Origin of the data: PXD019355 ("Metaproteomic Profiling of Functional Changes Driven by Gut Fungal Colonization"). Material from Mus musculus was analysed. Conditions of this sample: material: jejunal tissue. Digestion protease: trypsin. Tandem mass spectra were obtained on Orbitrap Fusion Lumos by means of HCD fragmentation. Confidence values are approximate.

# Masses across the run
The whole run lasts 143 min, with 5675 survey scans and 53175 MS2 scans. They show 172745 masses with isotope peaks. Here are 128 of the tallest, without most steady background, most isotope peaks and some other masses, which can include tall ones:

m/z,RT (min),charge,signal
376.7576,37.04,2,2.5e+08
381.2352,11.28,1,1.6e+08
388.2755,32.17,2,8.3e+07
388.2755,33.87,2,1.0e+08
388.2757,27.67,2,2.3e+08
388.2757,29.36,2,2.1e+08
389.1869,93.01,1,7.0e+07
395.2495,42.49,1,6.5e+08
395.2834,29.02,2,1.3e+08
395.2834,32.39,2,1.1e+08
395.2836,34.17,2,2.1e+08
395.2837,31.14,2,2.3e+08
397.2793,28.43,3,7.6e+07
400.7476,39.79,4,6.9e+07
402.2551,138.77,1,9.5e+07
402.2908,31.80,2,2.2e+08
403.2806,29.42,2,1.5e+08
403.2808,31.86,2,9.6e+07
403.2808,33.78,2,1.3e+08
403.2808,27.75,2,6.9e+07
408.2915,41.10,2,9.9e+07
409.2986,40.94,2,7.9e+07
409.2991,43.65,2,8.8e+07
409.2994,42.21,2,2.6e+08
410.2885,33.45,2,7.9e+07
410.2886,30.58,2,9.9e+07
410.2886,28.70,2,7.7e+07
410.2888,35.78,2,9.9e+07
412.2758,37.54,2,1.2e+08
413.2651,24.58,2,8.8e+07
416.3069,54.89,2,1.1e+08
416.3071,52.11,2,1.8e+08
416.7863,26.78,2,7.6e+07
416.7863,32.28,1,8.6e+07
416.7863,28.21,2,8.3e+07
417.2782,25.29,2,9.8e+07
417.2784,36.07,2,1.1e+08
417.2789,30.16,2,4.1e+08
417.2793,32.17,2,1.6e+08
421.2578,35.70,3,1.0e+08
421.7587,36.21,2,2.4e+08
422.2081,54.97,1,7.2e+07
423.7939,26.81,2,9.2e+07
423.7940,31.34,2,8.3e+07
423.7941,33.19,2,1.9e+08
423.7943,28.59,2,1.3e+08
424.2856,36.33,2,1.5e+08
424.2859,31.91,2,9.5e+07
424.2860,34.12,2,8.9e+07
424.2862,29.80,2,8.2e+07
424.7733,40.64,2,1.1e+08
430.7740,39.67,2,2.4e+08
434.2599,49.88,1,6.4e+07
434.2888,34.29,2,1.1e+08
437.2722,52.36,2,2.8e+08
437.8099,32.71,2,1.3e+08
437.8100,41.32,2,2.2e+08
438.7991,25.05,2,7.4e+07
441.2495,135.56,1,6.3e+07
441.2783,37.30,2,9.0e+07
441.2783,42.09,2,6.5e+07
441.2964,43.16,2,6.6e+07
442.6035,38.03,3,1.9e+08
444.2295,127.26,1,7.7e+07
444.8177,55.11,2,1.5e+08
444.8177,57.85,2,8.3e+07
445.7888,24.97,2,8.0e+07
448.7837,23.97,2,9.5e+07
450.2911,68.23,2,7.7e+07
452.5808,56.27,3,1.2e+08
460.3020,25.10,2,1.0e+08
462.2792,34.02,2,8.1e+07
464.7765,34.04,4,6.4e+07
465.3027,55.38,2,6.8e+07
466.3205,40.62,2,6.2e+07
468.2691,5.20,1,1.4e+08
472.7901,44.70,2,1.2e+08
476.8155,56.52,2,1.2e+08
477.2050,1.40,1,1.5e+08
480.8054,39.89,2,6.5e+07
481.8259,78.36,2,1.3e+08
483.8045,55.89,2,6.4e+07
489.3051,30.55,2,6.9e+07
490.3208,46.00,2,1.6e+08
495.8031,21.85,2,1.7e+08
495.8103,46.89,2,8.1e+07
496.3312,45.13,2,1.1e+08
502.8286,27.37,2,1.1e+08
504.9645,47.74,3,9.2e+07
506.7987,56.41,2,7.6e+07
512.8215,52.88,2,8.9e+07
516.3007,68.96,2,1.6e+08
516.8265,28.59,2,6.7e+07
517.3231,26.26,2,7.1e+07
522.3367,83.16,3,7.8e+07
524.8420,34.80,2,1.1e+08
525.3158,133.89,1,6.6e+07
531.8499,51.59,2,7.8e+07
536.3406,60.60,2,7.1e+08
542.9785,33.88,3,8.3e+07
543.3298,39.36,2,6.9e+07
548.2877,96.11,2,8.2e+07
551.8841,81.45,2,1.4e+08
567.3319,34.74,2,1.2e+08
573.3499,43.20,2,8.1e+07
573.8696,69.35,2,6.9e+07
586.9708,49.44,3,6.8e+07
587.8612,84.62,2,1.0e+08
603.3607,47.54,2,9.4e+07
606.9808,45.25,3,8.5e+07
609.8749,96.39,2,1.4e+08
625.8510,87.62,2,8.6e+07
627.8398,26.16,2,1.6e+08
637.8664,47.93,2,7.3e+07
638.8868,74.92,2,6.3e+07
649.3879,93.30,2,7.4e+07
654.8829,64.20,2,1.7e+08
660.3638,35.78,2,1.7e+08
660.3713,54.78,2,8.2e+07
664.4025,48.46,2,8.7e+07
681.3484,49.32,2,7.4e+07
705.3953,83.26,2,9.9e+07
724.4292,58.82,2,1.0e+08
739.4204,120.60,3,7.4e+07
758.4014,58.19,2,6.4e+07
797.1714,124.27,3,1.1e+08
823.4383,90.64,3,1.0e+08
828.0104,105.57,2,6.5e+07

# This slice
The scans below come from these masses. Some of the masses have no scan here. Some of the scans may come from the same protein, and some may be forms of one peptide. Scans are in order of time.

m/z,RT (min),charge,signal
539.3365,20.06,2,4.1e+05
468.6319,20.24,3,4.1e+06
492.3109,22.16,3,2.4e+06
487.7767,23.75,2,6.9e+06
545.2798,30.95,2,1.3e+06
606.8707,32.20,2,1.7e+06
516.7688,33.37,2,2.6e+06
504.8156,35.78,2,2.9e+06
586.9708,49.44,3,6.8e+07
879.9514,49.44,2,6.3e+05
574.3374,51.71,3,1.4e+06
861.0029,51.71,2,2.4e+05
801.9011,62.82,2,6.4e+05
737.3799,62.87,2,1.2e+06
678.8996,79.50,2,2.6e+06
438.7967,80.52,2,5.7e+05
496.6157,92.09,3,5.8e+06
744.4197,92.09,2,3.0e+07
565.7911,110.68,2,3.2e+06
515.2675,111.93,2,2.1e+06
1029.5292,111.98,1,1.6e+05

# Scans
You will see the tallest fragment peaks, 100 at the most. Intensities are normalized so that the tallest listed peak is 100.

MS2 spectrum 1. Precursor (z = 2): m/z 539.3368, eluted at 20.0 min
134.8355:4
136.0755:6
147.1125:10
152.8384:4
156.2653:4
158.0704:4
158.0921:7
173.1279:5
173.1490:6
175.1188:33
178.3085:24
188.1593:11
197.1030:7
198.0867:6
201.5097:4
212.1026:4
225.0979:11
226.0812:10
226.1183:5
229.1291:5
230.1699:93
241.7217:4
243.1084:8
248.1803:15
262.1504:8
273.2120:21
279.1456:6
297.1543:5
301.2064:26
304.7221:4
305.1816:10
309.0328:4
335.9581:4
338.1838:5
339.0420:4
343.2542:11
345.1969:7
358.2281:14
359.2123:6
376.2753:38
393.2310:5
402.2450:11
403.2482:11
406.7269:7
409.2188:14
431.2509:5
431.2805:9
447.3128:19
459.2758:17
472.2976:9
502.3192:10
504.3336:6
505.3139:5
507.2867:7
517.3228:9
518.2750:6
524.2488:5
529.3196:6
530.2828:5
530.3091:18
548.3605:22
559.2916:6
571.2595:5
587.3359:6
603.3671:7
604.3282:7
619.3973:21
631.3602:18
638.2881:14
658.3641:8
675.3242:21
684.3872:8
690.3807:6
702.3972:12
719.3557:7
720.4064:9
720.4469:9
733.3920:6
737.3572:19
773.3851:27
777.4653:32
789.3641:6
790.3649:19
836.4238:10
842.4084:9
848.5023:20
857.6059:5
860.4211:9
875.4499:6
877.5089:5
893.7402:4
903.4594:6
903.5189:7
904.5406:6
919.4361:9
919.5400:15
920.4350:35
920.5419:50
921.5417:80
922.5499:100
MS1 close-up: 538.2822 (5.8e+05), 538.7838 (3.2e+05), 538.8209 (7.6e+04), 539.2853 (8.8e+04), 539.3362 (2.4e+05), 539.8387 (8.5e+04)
ID: [TMT6plex]-AGTATAK[TMT6plex]
Confidence in the match: 0.99
Other candidates: none found
Fragment assignments:
y1	376.28
y2	447.31
y3	548.36
y4	619.40
y5	720.45
y6	777.47
b1	301.21
b2	358.23
b3	459.28
b4	530.31
b5	631.36
b6	702.40
b6-H2O	684.39
a1	273.21
a3	431.28
a4	502.32
a5	603.37
intact tag	230.17

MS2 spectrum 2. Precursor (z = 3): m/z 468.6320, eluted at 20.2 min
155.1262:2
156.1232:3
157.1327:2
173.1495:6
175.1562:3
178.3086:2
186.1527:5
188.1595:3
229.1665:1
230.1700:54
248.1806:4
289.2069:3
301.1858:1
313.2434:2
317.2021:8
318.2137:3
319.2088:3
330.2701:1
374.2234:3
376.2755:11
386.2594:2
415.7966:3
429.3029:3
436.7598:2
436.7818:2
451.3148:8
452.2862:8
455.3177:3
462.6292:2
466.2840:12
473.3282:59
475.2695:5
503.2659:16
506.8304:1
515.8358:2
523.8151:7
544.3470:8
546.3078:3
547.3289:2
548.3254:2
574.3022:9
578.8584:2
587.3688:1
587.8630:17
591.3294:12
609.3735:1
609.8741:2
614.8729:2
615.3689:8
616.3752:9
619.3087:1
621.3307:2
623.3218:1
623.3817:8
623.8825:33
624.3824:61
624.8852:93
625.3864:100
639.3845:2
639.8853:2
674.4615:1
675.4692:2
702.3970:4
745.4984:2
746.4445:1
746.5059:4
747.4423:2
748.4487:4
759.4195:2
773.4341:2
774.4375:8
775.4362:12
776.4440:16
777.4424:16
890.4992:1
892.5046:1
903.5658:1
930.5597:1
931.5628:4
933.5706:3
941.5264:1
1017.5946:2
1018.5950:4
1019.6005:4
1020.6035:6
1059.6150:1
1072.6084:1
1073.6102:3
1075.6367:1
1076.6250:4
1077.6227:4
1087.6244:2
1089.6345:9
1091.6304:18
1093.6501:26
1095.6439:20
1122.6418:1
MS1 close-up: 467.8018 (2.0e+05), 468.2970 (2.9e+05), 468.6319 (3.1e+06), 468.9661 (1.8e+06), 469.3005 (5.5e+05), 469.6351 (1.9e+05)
ID: [TMT6plex]-SGEAK[TMT6plex]PK[TMT6plex]
Confidence in the match: 0.99
Other candidates: none found
Fragment assignments:
y1	376.28
y2	473.33
y3++	415.80
y4++	451.31
y5++	515.84
y6++	544.35
b1	317.20
b2	374.22
b3	503.27
b4	574.30
b5	931.56
b5++	466.28
y2-H2O	455.32
y5-H2O++	506.83
a1	289.21
a3	475.27
a4	546.31
a5	903.57
precursor-H2O+++	462.63
intact tag	230.17

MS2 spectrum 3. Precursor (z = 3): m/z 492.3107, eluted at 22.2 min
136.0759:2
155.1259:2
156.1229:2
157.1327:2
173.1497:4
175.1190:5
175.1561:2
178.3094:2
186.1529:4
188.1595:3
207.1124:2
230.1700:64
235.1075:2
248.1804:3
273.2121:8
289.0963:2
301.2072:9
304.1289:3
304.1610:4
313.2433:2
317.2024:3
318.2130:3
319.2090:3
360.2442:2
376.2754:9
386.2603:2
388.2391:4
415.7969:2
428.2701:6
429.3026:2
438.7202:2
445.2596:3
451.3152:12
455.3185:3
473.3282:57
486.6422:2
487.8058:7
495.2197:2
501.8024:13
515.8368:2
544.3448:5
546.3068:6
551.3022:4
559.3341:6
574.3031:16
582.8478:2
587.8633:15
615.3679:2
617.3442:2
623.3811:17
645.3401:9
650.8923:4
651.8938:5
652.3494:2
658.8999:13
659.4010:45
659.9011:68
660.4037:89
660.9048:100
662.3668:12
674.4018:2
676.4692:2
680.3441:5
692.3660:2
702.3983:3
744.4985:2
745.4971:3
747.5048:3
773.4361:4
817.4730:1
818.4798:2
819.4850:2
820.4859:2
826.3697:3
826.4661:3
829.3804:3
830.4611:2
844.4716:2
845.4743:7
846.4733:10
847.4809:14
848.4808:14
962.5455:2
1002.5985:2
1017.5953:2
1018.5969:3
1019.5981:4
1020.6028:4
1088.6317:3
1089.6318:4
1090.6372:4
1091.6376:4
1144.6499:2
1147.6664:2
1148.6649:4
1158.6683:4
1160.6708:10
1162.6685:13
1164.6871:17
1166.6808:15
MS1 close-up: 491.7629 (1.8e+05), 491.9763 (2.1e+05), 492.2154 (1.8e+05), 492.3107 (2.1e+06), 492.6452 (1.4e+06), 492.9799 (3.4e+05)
Compared with scan 2, the neutral mass is about 71.04 Da heavier. Shared peaks include that scan's y1, y2, y3++, y4++, y5++ and y6++. Shifted by that mass: that scan's b1 to 388.24 (b2 here), b2 to 445.26 (b3 here), b3 to 574.30 (b4 here), b4 to 645.34 (b5 here), b5 to 1002.60 (b6 here).
ID: [TMT6plex]-ASGEAK[TMT6plex]PK[TMT6plex]
Confidence in the match: 0.99
Other candidates: none found
Fragment assignments:
y1	376.28
y2	473.33
y3++	415.80
y4++	451.32
y5++	515.84
y6++	544.34
y7++	587.86
b1	301.21
b2	388.24
b3	445.26
b4	574.30
b5	645.34
b6	1002.60
b6++	501.80
y2-H2O	455.32
a1	273.21
a2	360.24
a4	546.31
a5	617.34
intact tag	230.17

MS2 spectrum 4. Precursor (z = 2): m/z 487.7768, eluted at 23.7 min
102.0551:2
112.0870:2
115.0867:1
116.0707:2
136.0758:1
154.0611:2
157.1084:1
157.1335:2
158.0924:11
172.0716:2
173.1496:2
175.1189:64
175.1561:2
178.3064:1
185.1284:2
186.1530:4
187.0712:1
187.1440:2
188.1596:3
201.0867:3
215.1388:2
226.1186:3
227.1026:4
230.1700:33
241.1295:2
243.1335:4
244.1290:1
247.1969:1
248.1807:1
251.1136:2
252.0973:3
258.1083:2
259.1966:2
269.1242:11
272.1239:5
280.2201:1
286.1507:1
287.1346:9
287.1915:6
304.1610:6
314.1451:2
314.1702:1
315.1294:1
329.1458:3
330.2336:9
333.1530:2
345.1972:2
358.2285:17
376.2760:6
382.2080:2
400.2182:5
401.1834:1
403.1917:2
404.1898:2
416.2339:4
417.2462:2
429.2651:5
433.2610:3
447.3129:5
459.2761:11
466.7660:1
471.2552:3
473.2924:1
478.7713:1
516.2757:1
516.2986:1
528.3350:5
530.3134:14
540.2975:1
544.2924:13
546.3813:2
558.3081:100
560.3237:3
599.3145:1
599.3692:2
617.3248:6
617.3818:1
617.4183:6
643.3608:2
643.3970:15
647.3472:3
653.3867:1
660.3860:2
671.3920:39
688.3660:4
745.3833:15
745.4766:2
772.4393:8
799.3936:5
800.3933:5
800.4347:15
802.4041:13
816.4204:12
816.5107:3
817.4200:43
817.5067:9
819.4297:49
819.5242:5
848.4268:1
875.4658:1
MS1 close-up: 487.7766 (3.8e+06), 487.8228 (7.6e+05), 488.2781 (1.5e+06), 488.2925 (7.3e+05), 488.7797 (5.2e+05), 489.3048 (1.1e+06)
ID: [TMT6plex]-GAEALER
Confidence in the match: 0.90
Other candidates: none found
Fragment assignments:
y1	175.12
y2	304.16
y3	417.25
y5	617.32
y6	688.37
b1	287.19
b2	358.23
b4	558.31
b5	671.39
b6	800.43
y1-H2O	157.11
y1-NH3	158.09
y2-H2O	286.15
y2-NH3	287.13
y3-NH3	400.22
y4-NH3	471.26
y5-H2O	599.31
b4-H2O	540.30
b5-H2O	653.39
a1	259.20
a2	330.23
a3	459.28
a4	530.31
a5	643.40
a6	772.44
precursor-H2O++	478.77
int. AL-CO	157.13
int. AL	185.13
int. AE	201.09
int. LE-CO	215.14
int. LE	243.13
int. AEA	272.12
int. EAL	314.17
imm E	102.06
imm R-NH3	112.09
intact tag	230.17

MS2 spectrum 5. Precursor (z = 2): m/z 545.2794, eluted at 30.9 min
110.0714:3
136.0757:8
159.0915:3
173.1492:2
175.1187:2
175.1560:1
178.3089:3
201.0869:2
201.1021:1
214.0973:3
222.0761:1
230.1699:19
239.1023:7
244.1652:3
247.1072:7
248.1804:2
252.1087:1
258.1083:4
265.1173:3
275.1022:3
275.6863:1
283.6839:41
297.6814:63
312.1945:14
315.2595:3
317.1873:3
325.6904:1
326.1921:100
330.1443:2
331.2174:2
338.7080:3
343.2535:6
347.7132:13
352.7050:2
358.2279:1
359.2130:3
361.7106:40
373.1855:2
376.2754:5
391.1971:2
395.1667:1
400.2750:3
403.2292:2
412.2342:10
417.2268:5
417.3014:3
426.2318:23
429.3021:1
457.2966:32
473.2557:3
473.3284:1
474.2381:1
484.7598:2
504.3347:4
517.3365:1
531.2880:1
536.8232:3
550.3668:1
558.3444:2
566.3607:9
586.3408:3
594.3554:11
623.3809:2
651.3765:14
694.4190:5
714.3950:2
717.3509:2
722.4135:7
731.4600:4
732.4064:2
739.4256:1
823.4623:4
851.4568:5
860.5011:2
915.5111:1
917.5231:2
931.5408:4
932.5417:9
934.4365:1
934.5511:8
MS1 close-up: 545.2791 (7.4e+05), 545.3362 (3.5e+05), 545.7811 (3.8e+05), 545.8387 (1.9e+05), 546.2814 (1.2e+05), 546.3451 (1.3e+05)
ID: [TMT6plex]-IGGHGAEYG
Confidence in the match: 0.98
Other candidates: none found
Fragment assignments:
y2	239.10
b1	343.25
b2	400.28
b3	457.30
b4	594.36
b4++	297.68
b5	651.38
b5++	326.19
b6	722.41
b6++	361.71
b7	851.46
b7++	426.23
b5-H2O++	317.19
b6-H2O++	352.71
b7-H2O++	417.23
a1	315.26
a3	429.30
a4	566.36
a5	623.38
a6	694.42
a7	823.46
int. AE	201.09
int. GGH	252.11
int. GAE	258.11
int. HGAE	395.17
imm H	110.07
imm Y	136.08
intact tag	230.17

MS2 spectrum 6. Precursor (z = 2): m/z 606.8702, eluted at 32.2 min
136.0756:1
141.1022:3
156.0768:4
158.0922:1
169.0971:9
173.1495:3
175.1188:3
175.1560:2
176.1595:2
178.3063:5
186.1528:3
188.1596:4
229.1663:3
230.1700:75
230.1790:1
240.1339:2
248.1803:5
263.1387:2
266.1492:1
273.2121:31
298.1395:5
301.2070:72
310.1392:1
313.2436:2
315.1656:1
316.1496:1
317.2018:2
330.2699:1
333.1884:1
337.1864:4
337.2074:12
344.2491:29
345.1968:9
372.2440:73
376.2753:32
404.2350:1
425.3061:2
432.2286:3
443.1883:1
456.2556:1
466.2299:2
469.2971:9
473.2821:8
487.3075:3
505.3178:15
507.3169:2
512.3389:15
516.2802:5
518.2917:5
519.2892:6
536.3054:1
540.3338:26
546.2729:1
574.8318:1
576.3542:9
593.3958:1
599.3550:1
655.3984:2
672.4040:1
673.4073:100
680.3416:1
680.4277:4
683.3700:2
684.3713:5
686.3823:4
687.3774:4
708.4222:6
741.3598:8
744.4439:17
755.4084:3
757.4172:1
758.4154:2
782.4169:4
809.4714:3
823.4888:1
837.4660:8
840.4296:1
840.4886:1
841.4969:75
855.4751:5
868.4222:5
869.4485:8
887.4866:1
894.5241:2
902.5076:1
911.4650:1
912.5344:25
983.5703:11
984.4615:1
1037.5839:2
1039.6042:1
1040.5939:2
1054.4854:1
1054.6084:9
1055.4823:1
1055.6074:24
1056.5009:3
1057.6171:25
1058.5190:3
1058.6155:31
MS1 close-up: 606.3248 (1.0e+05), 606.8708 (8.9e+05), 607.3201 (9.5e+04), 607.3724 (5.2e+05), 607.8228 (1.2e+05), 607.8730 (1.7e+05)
ID: [TMT6plex]-AAPAPAEK[TMT6plex]
Confidence in the match: 0.99
Other candidates: none found
Fragment assignments:
y1	376.28
y2	505.32
y3	576.35
y4	673.41
y4++	337.21
y5	744.44
y6	841.50
y7	912.53
b1	301.21
b2	372.24
b3	469.30
b4	540.33
b6	708.42
b7	837.47
y2-H2O	487.31
y4-H2O	655.40
y6-H2O	823.49
y7-H2O	894.52
a1	273.21
a2	344.25
a4	512.34
a6	680.43
a7	809.47
int. AP-CO	141.10
int. AP	169.10
int. APA	240.13
int. PAP	266.15
int. PAE	298.14
int. APAP	337.19
int. PAPAE	466.23
intact tag	230.17

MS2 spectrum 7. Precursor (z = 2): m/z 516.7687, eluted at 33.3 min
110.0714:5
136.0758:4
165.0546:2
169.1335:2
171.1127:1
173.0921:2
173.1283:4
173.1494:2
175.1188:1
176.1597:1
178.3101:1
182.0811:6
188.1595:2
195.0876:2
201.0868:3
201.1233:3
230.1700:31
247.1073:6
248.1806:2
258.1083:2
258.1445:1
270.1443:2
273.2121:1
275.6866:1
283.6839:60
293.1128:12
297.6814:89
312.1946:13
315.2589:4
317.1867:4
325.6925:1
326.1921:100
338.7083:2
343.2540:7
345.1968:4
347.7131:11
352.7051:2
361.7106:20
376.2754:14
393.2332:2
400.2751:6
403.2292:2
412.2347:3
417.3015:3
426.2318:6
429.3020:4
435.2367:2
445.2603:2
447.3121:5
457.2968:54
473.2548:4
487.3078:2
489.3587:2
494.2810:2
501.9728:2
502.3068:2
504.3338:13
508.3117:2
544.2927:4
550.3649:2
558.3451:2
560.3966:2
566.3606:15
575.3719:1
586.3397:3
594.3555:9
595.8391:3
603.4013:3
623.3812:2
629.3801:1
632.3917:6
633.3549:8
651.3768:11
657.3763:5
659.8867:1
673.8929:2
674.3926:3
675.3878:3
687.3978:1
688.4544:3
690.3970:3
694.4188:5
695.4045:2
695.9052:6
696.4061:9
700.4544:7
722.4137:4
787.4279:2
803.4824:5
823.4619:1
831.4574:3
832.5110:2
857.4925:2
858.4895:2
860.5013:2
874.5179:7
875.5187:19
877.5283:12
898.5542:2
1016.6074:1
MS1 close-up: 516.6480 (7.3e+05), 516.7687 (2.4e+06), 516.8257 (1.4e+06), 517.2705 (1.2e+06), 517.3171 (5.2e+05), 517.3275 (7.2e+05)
Against scan 5, this peptide measures about 57.02 Da lighter. Recurring here: scan 5's b3, b4, b4++, b5, b5++, b6, b6++ and b7++. Moved by the same mass: that scan's y2 to 182.08 (y1 here).
ID: [TMT6plex]-IGGHGAEY
Confidence in the match: 0.98
Other candidates: none found
Fragment assignments:
y1	182.08
b1	343.25
b2	400.28
b3	457.30
b4	594.36
b4++	297.68
b5	651.38
b5++	326.19
b6	722.41
b6++	361.71
b7++	426.23
y2-H2O	293.11
b5-H2O++	317.19
b6-H2O++	352.71
a1	315.26
a3	429.30
a4	566.36
a5	623.38
a6	694.42
int. AE-CO	173.09
int. GH	195.09
int. AE	201.09
int. GAE	258.11
imm H	110.07
imm Y	136.08
intact tag	230.17

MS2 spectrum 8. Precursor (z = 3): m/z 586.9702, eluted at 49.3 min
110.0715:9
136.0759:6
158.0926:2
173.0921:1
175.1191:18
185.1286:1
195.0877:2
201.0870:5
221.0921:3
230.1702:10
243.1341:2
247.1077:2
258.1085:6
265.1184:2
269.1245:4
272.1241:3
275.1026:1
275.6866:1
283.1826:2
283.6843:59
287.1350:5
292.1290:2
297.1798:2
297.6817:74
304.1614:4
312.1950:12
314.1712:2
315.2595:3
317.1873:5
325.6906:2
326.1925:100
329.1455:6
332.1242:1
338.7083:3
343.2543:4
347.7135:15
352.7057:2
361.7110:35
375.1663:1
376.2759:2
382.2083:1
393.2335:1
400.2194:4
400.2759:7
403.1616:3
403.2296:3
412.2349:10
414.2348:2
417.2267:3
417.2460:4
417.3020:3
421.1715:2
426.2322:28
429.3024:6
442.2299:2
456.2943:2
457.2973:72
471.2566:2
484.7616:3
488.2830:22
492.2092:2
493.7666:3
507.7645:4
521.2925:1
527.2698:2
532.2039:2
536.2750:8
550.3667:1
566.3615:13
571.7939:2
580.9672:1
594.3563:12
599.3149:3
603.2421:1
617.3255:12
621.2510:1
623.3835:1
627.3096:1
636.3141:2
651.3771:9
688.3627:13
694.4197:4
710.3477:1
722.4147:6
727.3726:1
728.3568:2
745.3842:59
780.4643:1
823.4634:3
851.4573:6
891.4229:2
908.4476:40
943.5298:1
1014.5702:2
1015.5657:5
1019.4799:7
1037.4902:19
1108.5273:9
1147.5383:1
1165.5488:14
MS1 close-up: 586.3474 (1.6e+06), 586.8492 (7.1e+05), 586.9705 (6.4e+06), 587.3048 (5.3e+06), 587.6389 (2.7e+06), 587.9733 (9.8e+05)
Against scan 5, this peptide measures about 669.34 Da heavier. Recurring here: scan 5's b4, b4++, b5, b5++, b6, b6++, b7 and b7++. Shifted by that mass: that scan's y2 to 908.45 (y8 here).
ID: [TMT6plex]-IGGHGAEYGAEALER
Confidence in the match: 0.99
Other candidates: none found
Fragment assignments:
y1	175.12
y2	304.16
y3	417.25
y4	488.28
y5	617.33
y6	688.36
y7	745.38
y8	908.45
y9	1037.49
y10	1108.53
y11	1165.55
b1	343.25
b2	400.28
b3	457.30
b4	594.36
b4++	297.68
b5	651.38
b5++	326.19
b6	722.41
b6++	361.71
b7	851.46
b7++	426.23
b8++	507.76
b9++	536.28
b10++	571.79
b11++	636.31
y1-NH3	158.09
y2-NH3	287.14
y3-NH3	400.22
y4-NH3	471.26
y5-H2O	599.31
y7-H2O	727.37
y7-NH3	728.36
y8-NH3	891.42
y9-H2O	1019.48
y11-H2O	1147.54
b5-H2O++	317.19
b6-H2O++	352.71
b7-H2O++	417.23
b9-H2O++	527.27
b11-H2O++	627.31
a1	315.26
a3	429.30
a4	566.36
a5	623.38
a6	694.42
a7	823.46
precursor-H2O+++	580.97
int. AE-CO	173.09
int. AL	185.13
int. GH	195.09
int. AE	201.09
int. YG	221.09
int. LE	243.13
int. GAE	258.11
int. AEA	272.12
int. YGA	292.13
int. EAL	314.17
int. GAEA	329.15
int. GAEY	421.17
imm H	110.07
imm Y	136.08
intact tag	230.17

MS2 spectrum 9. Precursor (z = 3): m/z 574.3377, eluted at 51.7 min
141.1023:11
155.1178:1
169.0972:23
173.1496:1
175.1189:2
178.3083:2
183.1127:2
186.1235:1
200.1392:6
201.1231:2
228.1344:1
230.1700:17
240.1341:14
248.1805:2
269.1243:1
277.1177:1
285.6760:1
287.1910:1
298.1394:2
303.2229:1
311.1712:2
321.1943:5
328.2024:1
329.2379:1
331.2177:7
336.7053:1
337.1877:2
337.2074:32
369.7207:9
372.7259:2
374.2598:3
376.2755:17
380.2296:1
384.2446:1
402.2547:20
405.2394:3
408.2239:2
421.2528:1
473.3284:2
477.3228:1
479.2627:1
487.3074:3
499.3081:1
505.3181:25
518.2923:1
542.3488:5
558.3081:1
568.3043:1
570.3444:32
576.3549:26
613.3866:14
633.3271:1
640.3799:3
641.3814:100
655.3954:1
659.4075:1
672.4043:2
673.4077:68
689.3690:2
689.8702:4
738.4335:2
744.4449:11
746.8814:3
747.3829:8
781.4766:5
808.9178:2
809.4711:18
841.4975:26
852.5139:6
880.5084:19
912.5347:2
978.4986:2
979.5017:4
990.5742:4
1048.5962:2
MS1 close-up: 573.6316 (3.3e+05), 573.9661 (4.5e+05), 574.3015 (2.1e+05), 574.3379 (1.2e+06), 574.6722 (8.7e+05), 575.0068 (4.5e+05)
Compared with scan 6, this peptide measures about 508.27 Da heavier. Recurring here: that scan's y1, y2, y3, y4, y4++, y5, y6 and y7. Moved by the same mass: scan 6's b1 to 809.47 (b7 here), b2 to 880.51 (b8 here), b4 to 1048.60 (b10 here).
ID: [TMT6plex]-TAPAAPAAPAPAEK[TMT6plex]
Confidence in the match: 0.99
Other candidates: none found
Fragment assignments:
y1	376.28
y2	505.32
y3	576.35
y4	673.41
y4++	337.21
y5	744.44
y5++	372.73
y6	841.50
y6++	421.25
y7	912.53
b1	331.22
b2	402.25
b3	499.31
b4	570.34
b5	641.38
b6	738.43
b7	809.47
b8	880.51
b10	1048.60
y2-H2O	487.31
y4-H2O	655.40
y4-H2O++	328.20
b2-H2O	384.24
a1	303.22
a2	374.26
a4	542.35
a5	613.39
a7	781.48
a8	852.51
int. AP-CO	141.10
int. AP	169.10
int. APA	240.13
int. PAE	298.14
int. APAA	311.17
int. PAAP	337.19
int. PAAPA	408.22
int. PAAPAA	479.26
intact tag	230.17

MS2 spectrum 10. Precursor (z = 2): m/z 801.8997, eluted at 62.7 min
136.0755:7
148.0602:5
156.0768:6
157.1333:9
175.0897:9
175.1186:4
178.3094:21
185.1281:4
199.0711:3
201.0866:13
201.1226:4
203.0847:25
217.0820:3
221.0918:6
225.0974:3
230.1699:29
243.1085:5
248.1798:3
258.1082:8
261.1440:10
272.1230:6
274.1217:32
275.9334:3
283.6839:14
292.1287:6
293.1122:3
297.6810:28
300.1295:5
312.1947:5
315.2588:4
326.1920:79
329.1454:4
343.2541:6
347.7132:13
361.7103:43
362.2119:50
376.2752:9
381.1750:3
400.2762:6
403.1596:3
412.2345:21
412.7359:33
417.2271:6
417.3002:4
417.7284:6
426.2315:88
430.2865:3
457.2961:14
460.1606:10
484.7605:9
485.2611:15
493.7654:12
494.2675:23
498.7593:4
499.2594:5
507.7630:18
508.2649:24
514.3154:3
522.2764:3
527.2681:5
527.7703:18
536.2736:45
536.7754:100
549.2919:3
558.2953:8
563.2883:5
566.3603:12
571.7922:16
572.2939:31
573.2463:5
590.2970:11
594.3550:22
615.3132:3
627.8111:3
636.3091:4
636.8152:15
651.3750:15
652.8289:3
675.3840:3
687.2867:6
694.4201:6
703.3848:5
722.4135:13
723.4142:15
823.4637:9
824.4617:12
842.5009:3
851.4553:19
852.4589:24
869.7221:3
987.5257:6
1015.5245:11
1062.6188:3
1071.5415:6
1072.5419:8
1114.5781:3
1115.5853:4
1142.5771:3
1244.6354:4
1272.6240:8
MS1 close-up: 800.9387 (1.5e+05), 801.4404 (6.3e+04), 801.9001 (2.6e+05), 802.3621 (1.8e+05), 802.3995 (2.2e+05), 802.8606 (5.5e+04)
Relative to scan 8, the neutral mass is about 156.10 Da lighter. Recurring here: that scan's b5, b6, b7, b7++, b8++, b9++, b10++ and b11++. Moved by the same mass: that scan's y2 to 148.06 (y1 here), y3 to 261.14 (y2 here).
ID: [TMT6plex]-IGGHGAEYGAEALE
Confidence in the match: 0.99
Other candidates: none found
Fragment assignments:
y1	148.06
y2	261.14
b1	343.25
b2	400.28
b3	457.30
b4	594.36
b5	651.38
b6	722.41
b7	851.46
b7++	426.23
b8++	507.76
b9	1071.54
b9++	536.27
b10	1142.58
b10++	571.79
b11++	636.31
b7-H2O++	417.23
b8-H2O++	498.76
b9-H2O++	527.27
a1	315.26
a4	566.36
a6	694.42
a7	823.46
a10	1114.58
int. GAE	258.11
int. AEA	272.12
int. YGA	292.13
int. GAEA	329.15
imm Y	136.08
intact tag	230.17
b7-H2O++ M+1	417.73
b8-H2O++ M+1	499.26
a10 M+1	1115.59

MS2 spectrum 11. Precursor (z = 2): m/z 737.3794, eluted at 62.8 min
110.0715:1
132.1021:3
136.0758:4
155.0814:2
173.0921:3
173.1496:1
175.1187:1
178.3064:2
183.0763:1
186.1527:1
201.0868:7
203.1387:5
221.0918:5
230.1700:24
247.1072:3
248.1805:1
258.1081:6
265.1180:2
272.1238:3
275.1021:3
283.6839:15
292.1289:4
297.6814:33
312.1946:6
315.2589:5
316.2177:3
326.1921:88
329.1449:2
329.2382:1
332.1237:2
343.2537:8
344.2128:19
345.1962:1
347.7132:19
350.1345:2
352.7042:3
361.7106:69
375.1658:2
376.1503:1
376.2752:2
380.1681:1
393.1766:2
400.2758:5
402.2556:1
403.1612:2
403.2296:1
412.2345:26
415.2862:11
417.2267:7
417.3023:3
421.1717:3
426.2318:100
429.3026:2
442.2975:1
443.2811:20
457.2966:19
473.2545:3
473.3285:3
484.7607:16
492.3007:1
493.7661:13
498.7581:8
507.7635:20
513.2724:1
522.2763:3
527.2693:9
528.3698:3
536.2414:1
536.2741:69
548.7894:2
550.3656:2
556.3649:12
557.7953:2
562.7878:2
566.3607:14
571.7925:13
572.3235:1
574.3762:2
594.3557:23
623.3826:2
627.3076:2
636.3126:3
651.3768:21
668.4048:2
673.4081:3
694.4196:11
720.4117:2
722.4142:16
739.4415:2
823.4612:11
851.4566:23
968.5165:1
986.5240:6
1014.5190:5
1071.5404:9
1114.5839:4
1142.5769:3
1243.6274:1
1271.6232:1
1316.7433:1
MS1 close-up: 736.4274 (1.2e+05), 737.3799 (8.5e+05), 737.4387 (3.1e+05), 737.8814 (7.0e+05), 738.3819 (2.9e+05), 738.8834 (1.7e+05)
Compared with scan 10, this peptide measures about 129.04 Da lighter. Shared peaks include scan 10's b7, b7++, b8++, b9, b9++, b10, b10++ and b11++. Moved by the same mass: scan 10's y2 to 132.10 (y1 here).
ID: [TMT6plex]-IGGHGAEYGAEAL
Confidence in the match: 0.99
Other candidates: none found
Fragment assignments:
y1	132.10
y2	203.14
b1	343.25
b2	400.28
b3	457.30
b4	594.36
b5	651.38
b6	722.41
b6++	361.71
b7	851.46
b7++	426.23
b8	1014.52
b8++	507.76
b9	1071.54
b9++	536.27
b10	1142.58
b10++	571.79
b11	1271.62
b11++	636.31
b6-H2O++	352.70
b7-H2O++	417.23
b8-H2O++	498.76
b9-H2O++	527.27
b10-H2O++	562.79
b11-H2O++	627.31
a1	315.26
a3	429.30
a4	566.36
a5	623.38
a6	694.42
a7	823.46
a8	986.52
a10	1114.58
a11	1243.63
int. AE-CO	173.09
int. AE-H2O	183.08
int. AE	201.09
int. YG	221.09
int. GAE	258.11
int. AEA	272.12
int. YGA	292.13
int. GAEA	329.14
int. EYG-H2O	332.12
int. EYG	350.13
int. GAEY	421.17
imm H	110.07
imm Y	136.08
intact tag	230.17

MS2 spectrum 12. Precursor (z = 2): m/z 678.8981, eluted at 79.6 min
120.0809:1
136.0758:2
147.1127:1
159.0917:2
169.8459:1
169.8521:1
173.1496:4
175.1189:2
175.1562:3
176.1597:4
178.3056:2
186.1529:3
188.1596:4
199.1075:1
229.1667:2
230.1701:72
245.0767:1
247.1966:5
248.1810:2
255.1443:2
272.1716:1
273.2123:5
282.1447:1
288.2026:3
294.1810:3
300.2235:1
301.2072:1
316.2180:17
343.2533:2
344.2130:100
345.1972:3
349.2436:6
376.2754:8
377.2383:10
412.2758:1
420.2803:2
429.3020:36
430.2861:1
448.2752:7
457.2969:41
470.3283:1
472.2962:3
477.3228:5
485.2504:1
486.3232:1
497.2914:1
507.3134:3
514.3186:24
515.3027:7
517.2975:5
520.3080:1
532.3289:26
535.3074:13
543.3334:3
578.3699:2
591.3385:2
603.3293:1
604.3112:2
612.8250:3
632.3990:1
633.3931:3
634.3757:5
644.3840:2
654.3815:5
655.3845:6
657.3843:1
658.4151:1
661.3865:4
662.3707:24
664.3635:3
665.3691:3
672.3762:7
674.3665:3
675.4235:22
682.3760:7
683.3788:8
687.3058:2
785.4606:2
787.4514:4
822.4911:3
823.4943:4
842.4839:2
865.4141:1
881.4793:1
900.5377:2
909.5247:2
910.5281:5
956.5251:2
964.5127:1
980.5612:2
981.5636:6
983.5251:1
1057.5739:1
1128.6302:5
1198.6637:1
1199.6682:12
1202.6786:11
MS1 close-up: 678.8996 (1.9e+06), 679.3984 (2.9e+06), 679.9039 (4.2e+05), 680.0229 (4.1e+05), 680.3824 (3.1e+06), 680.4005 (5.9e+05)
ID: [TMT6plex]-FASFPTTK[TMT6plex]
Confidence in the match: 0.99
Other candidates: none found
Fragment assignments:
y1	376.28
y2	477.32
y3	578.37
y4	675.42
y5	822.49
y6	909.52
y7	980.56
b1	377.24
b2	448.28
b3	535.31
b4	682.38
b3-H2O	517.30
b4-H2O	664.36
a1	349.24
a2	420.28
a3	507.31
a4	654.38
imm F	120.08
intact tag	230.17

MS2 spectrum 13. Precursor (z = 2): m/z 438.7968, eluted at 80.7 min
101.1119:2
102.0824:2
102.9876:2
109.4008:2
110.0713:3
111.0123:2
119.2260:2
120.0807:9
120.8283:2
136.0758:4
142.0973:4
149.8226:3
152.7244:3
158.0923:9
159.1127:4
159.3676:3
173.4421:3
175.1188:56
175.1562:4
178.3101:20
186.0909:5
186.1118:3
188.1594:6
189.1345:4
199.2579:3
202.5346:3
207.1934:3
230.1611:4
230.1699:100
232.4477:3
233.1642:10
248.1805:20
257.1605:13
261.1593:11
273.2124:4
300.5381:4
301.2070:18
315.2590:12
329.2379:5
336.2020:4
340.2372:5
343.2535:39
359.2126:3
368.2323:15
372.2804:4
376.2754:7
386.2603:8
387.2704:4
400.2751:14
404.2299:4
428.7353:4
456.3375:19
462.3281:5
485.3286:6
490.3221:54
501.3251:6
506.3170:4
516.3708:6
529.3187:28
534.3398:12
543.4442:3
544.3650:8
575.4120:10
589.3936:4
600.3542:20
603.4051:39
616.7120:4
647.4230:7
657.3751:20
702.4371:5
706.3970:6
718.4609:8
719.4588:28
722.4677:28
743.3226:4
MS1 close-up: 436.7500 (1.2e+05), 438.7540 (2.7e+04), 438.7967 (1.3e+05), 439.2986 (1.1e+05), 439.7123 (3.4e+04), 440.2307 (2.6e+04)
ID: not identified

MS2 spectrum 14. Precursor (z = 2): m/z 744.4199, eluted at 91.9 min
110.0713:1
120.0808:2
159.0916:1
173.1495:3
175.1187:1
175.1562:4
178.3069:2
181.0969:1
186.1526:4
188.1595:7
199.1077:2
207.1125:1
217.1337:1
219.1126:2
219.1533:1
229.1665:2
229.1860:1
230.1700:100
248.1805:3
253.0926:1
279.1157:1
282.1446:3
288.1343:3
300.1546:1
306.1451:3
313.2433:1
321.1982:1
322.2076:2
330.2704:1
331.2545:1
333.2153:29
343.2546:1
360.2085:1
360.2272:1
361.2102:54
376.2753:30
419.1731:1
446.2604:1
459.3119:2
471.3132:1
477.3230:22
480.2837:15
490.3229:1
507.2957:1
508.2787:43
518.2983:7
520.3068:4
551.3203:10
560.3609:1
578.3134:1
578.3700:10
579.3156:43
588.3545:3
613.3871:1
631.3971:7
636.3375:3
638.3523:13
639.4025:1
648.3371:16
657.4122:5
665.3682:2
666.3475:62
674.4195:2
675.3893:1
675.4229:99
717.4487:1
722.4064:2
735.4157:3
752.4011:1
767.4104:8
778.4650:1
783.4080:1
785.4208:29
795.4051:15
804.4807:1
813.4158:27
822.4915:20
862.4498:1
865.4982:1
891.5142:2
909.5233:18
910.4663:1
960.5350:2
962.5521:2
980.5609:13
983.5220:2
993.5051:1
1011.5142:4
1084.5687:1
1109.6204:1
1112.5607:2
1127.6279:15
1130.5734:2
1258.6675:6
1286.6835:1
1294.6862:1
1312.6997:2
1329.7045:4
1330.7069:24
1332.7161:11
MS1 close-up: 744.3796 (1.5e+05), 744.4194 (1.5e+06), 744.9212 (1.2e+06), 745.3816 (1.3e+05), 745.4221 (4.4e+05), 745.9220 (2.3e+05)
Relative to scan 12, the neutral mass is about 131.04 Da heavier. Shared peaks include that scan's y1, y2, y3, y4, y5, y6 and y7. Shifted by that mass: scan 12's b1 to 508.28 (b2 here), b2 to 579.32 (b3 here), b3 to 666.35 (b4 here), b4 to 813.42 (b5 here).
ID: [TMT6plex]-MFASFPTTK[TMT6plex]
Confidence in the match: 0.99
Other candidates: none found
Fragment assignments:
y1	376.28
y2	477.32
y3	578.37
y4	675.42
y5	822.49
y6	909.52
y7	980.56
y8	1127.63
b1	361.21
b2	508.28
b3	579.32
b4	666.35
b5	813.42
b6	910.47
b7	1011.51
b8	1112.56
y2-H2O	459.31
y3-H2O	560.36
y4-H2O	657.41
y5-H2O	804.48
y6-H2O	891.51
y6-H2O++	446.26
y7-H2O	962.55
y8-H2O	1109.62
b4-H2O	648.34
b5-H2O	795.41
b7-H2O	993.51
a1	333.22
a2	480.28
a3	551.32
a4	638.35
a5	785.42
a7	983.52
a8	1084.57
precursor-H2O++	735.42
int. PT-H2O	181.10
int. PT	199.11
int. FA	219.11
int. PTT-H2O	282.14
int. FAS-H2O	288.13
int. PTT	300.15
int. FAS	306.15
imm F	120.08
intact tag	230.17

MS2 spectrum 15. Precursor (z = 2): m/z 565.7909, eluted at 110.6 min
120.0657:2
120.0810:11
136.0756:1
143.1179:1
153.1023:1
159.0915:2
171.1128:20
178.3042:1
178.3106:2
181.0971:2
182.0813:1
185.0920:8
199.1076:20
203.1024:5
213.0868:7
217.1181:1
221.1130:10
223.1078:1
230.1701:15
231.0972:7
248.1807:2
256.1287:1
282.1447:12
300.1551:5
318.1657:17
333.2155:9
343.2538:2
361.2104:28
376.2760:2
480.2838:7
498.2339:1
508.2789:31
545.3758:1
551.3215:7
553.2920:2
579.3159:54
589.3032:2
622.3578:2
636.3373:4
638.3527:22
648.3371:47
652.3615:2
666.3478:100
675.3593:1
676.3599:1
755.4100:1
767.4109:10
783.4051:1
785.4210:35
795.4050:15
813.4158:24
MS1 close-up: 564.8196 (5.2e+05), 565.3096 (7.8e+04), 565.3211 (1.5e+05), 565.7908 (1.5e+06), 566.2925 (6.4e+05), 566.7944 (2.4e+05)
Compared with scan 14, the neutral mass is about 357.26 Da lighter. Shared peaks include that scan's b1, b2, b3, b4 and b5. Moved by the same mass: that scan's y2 to 120.07 (y1 here), y3 to 221.11 (y2 here), y4 to 318.17 (y3 here).
ID: [TMT6plex]-MFASFPTT
Confidence in the match: 0.99
Other candidates: none found
Fragment assignments:
y1	120.07
y2	221.11
y3	318.17
b1	361.21
b2	508.28
b3	579.32
b4	666.35
b5	813.42
y2-H2O	203.10
y3-H2O	300.16
b4-H2O	648.34
b5-H2O	795.41
a1	333.22
a2	480.28
a3	551.32
a4	638.35
a5	785.42
int. PT-CO	171.11
int. PT-H2O	181.10
int. PT	199.11
imm F	120.08
intact tag	230.17

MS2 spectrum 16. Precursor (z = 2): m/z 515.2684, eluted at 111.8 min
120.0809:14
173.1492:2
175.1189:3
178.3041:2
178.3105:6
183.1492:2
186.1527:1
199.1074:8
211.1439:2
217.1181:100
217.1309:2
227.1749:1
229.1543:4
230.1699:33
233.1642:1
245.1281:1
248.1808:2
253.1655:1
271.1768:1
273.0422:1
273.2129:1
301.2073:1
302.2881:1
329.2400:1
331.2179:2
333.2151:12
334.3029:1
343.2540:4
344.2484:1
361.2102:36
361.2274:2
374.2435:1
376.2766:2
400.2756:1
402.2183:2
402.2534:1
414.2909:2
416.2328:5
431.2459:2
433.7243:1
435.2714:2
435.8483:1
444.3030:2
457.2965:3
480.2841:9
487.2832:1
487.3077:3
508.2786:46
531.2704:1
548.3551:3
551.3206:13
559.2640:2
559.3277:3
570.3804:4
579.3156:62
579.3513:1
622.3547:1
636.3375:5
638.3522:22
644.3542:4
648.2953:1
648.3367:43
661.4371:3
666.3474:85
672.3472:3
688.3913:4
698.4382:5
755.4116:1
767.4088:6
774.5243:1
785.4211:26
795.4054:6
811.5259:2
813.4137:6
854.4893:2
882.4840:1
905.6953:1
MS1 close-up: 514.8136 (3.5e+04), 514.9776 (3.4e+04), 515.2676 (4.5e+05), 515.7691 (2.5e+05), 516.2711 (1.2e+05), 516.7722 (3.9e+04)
Against scan 15, the neutral mass is about 101.04 Da lighter. Recurring here: that scan's b1, b2, b3, b4 and b5. Moved by the same mass: that scan's y3 to 217.12 (y2 here).
ID: [TMT6plex]-MFASFPT
Confidence in the match: 0.90
Other candidates: none found
Fragment assignments:
y2	217.12
b1	361.21
b2	508.28
b3	579.32
b4	666.35
b5	813.41
y2-H2O	199.11
b4-H2O	648.34
b5-H2O	795.41
a1	333.22
a2	480.28
a3	551.32
a4	638.35
a5	785.42
int. FP	245.13
imm F	120.08
intact tag	230.17

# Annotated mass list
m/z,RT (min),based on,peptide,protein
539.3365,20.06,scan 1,[TMT6plex]-AGTATAK[TMT6plex],H1-4
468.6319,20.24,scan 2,[TMT6plex]-SGEAK[TMT6plex]PK[TMT6plex],H1-4 (or a close relative)
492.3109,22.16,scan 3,[TMT6plex]-ASGEAK[TMT6plex]PK[TMT6plex],H1-4 (or a close relative)
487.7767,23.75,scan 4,[TMT6plex]-GAEALER,Hba-a1
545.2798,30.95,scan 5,[TMT6plex]-IGGHGAEYG,Hba-a1
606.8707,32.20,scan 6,[TMT6plex]-AAPAPAEK[TMT6plex],H1-4
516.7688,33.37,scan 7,[TMT6plex]-IGGHGAEY,Hba-a1
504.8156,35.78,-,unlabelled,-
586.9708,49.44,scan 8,[TMT6plex]-IGGHGAEYGAEALER,Hba-a1
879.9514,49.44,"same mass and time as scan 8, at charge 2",[TMT6plex]-IGGHGAEYGAEALER,Hba-a1
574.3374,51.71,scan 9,[TMT6plex]-TAPAAPAAPAPAEK[TMT6plex],H1-4
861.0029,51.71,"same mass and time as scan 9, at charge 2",[TMT6plex]-TAPAAPAAPAPAEK[TMT6plex],H1-4
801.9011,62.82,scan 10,[TMT6plex]-IGGHGAEYGAEALE,Hba-a1
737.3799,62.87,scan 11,[TMT6plex]-IGGHGAEYGAEAL,Hba-a1
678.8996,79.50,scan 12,[TMT6plex]-FASFPTTK[TMT6plex],Hba-a1
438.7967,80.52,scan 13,unlabelled,-
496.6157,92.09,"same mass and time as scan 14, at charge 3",[TMT6plex]-MFASFPTTK[TMT6plex],Hba-a1
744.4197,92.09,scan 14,[TMT6plex]-MFASFPTTK[TMT6plex],Hba-a1
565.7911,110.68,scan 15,[TMT6plex]-MFASFPTT,Hba-a1
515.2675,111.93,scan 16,[TMT6plex]-MFASFPT,Hba-a1
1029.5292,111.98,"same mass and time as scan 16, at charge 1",[TMT6plex]-MFASFPT,Hba-a1

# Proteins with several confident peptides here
- Scans 1, 2, 3, 6 and 9: 5 peptides of Histone H1.4 (H1-4, P43274). These scans cover residues 4-17, 112-119 and 142-148 of its 219 residues. 2 of the peptides could also come from a close relative.
- Scans 4, 5, 7, 8, 10, 11, 12, 14, 15 and 16: 10 peptides of Alpha globin 1 (Hba-a1, Q91VB8). These scans cover residues 18-41 of its 142 residues.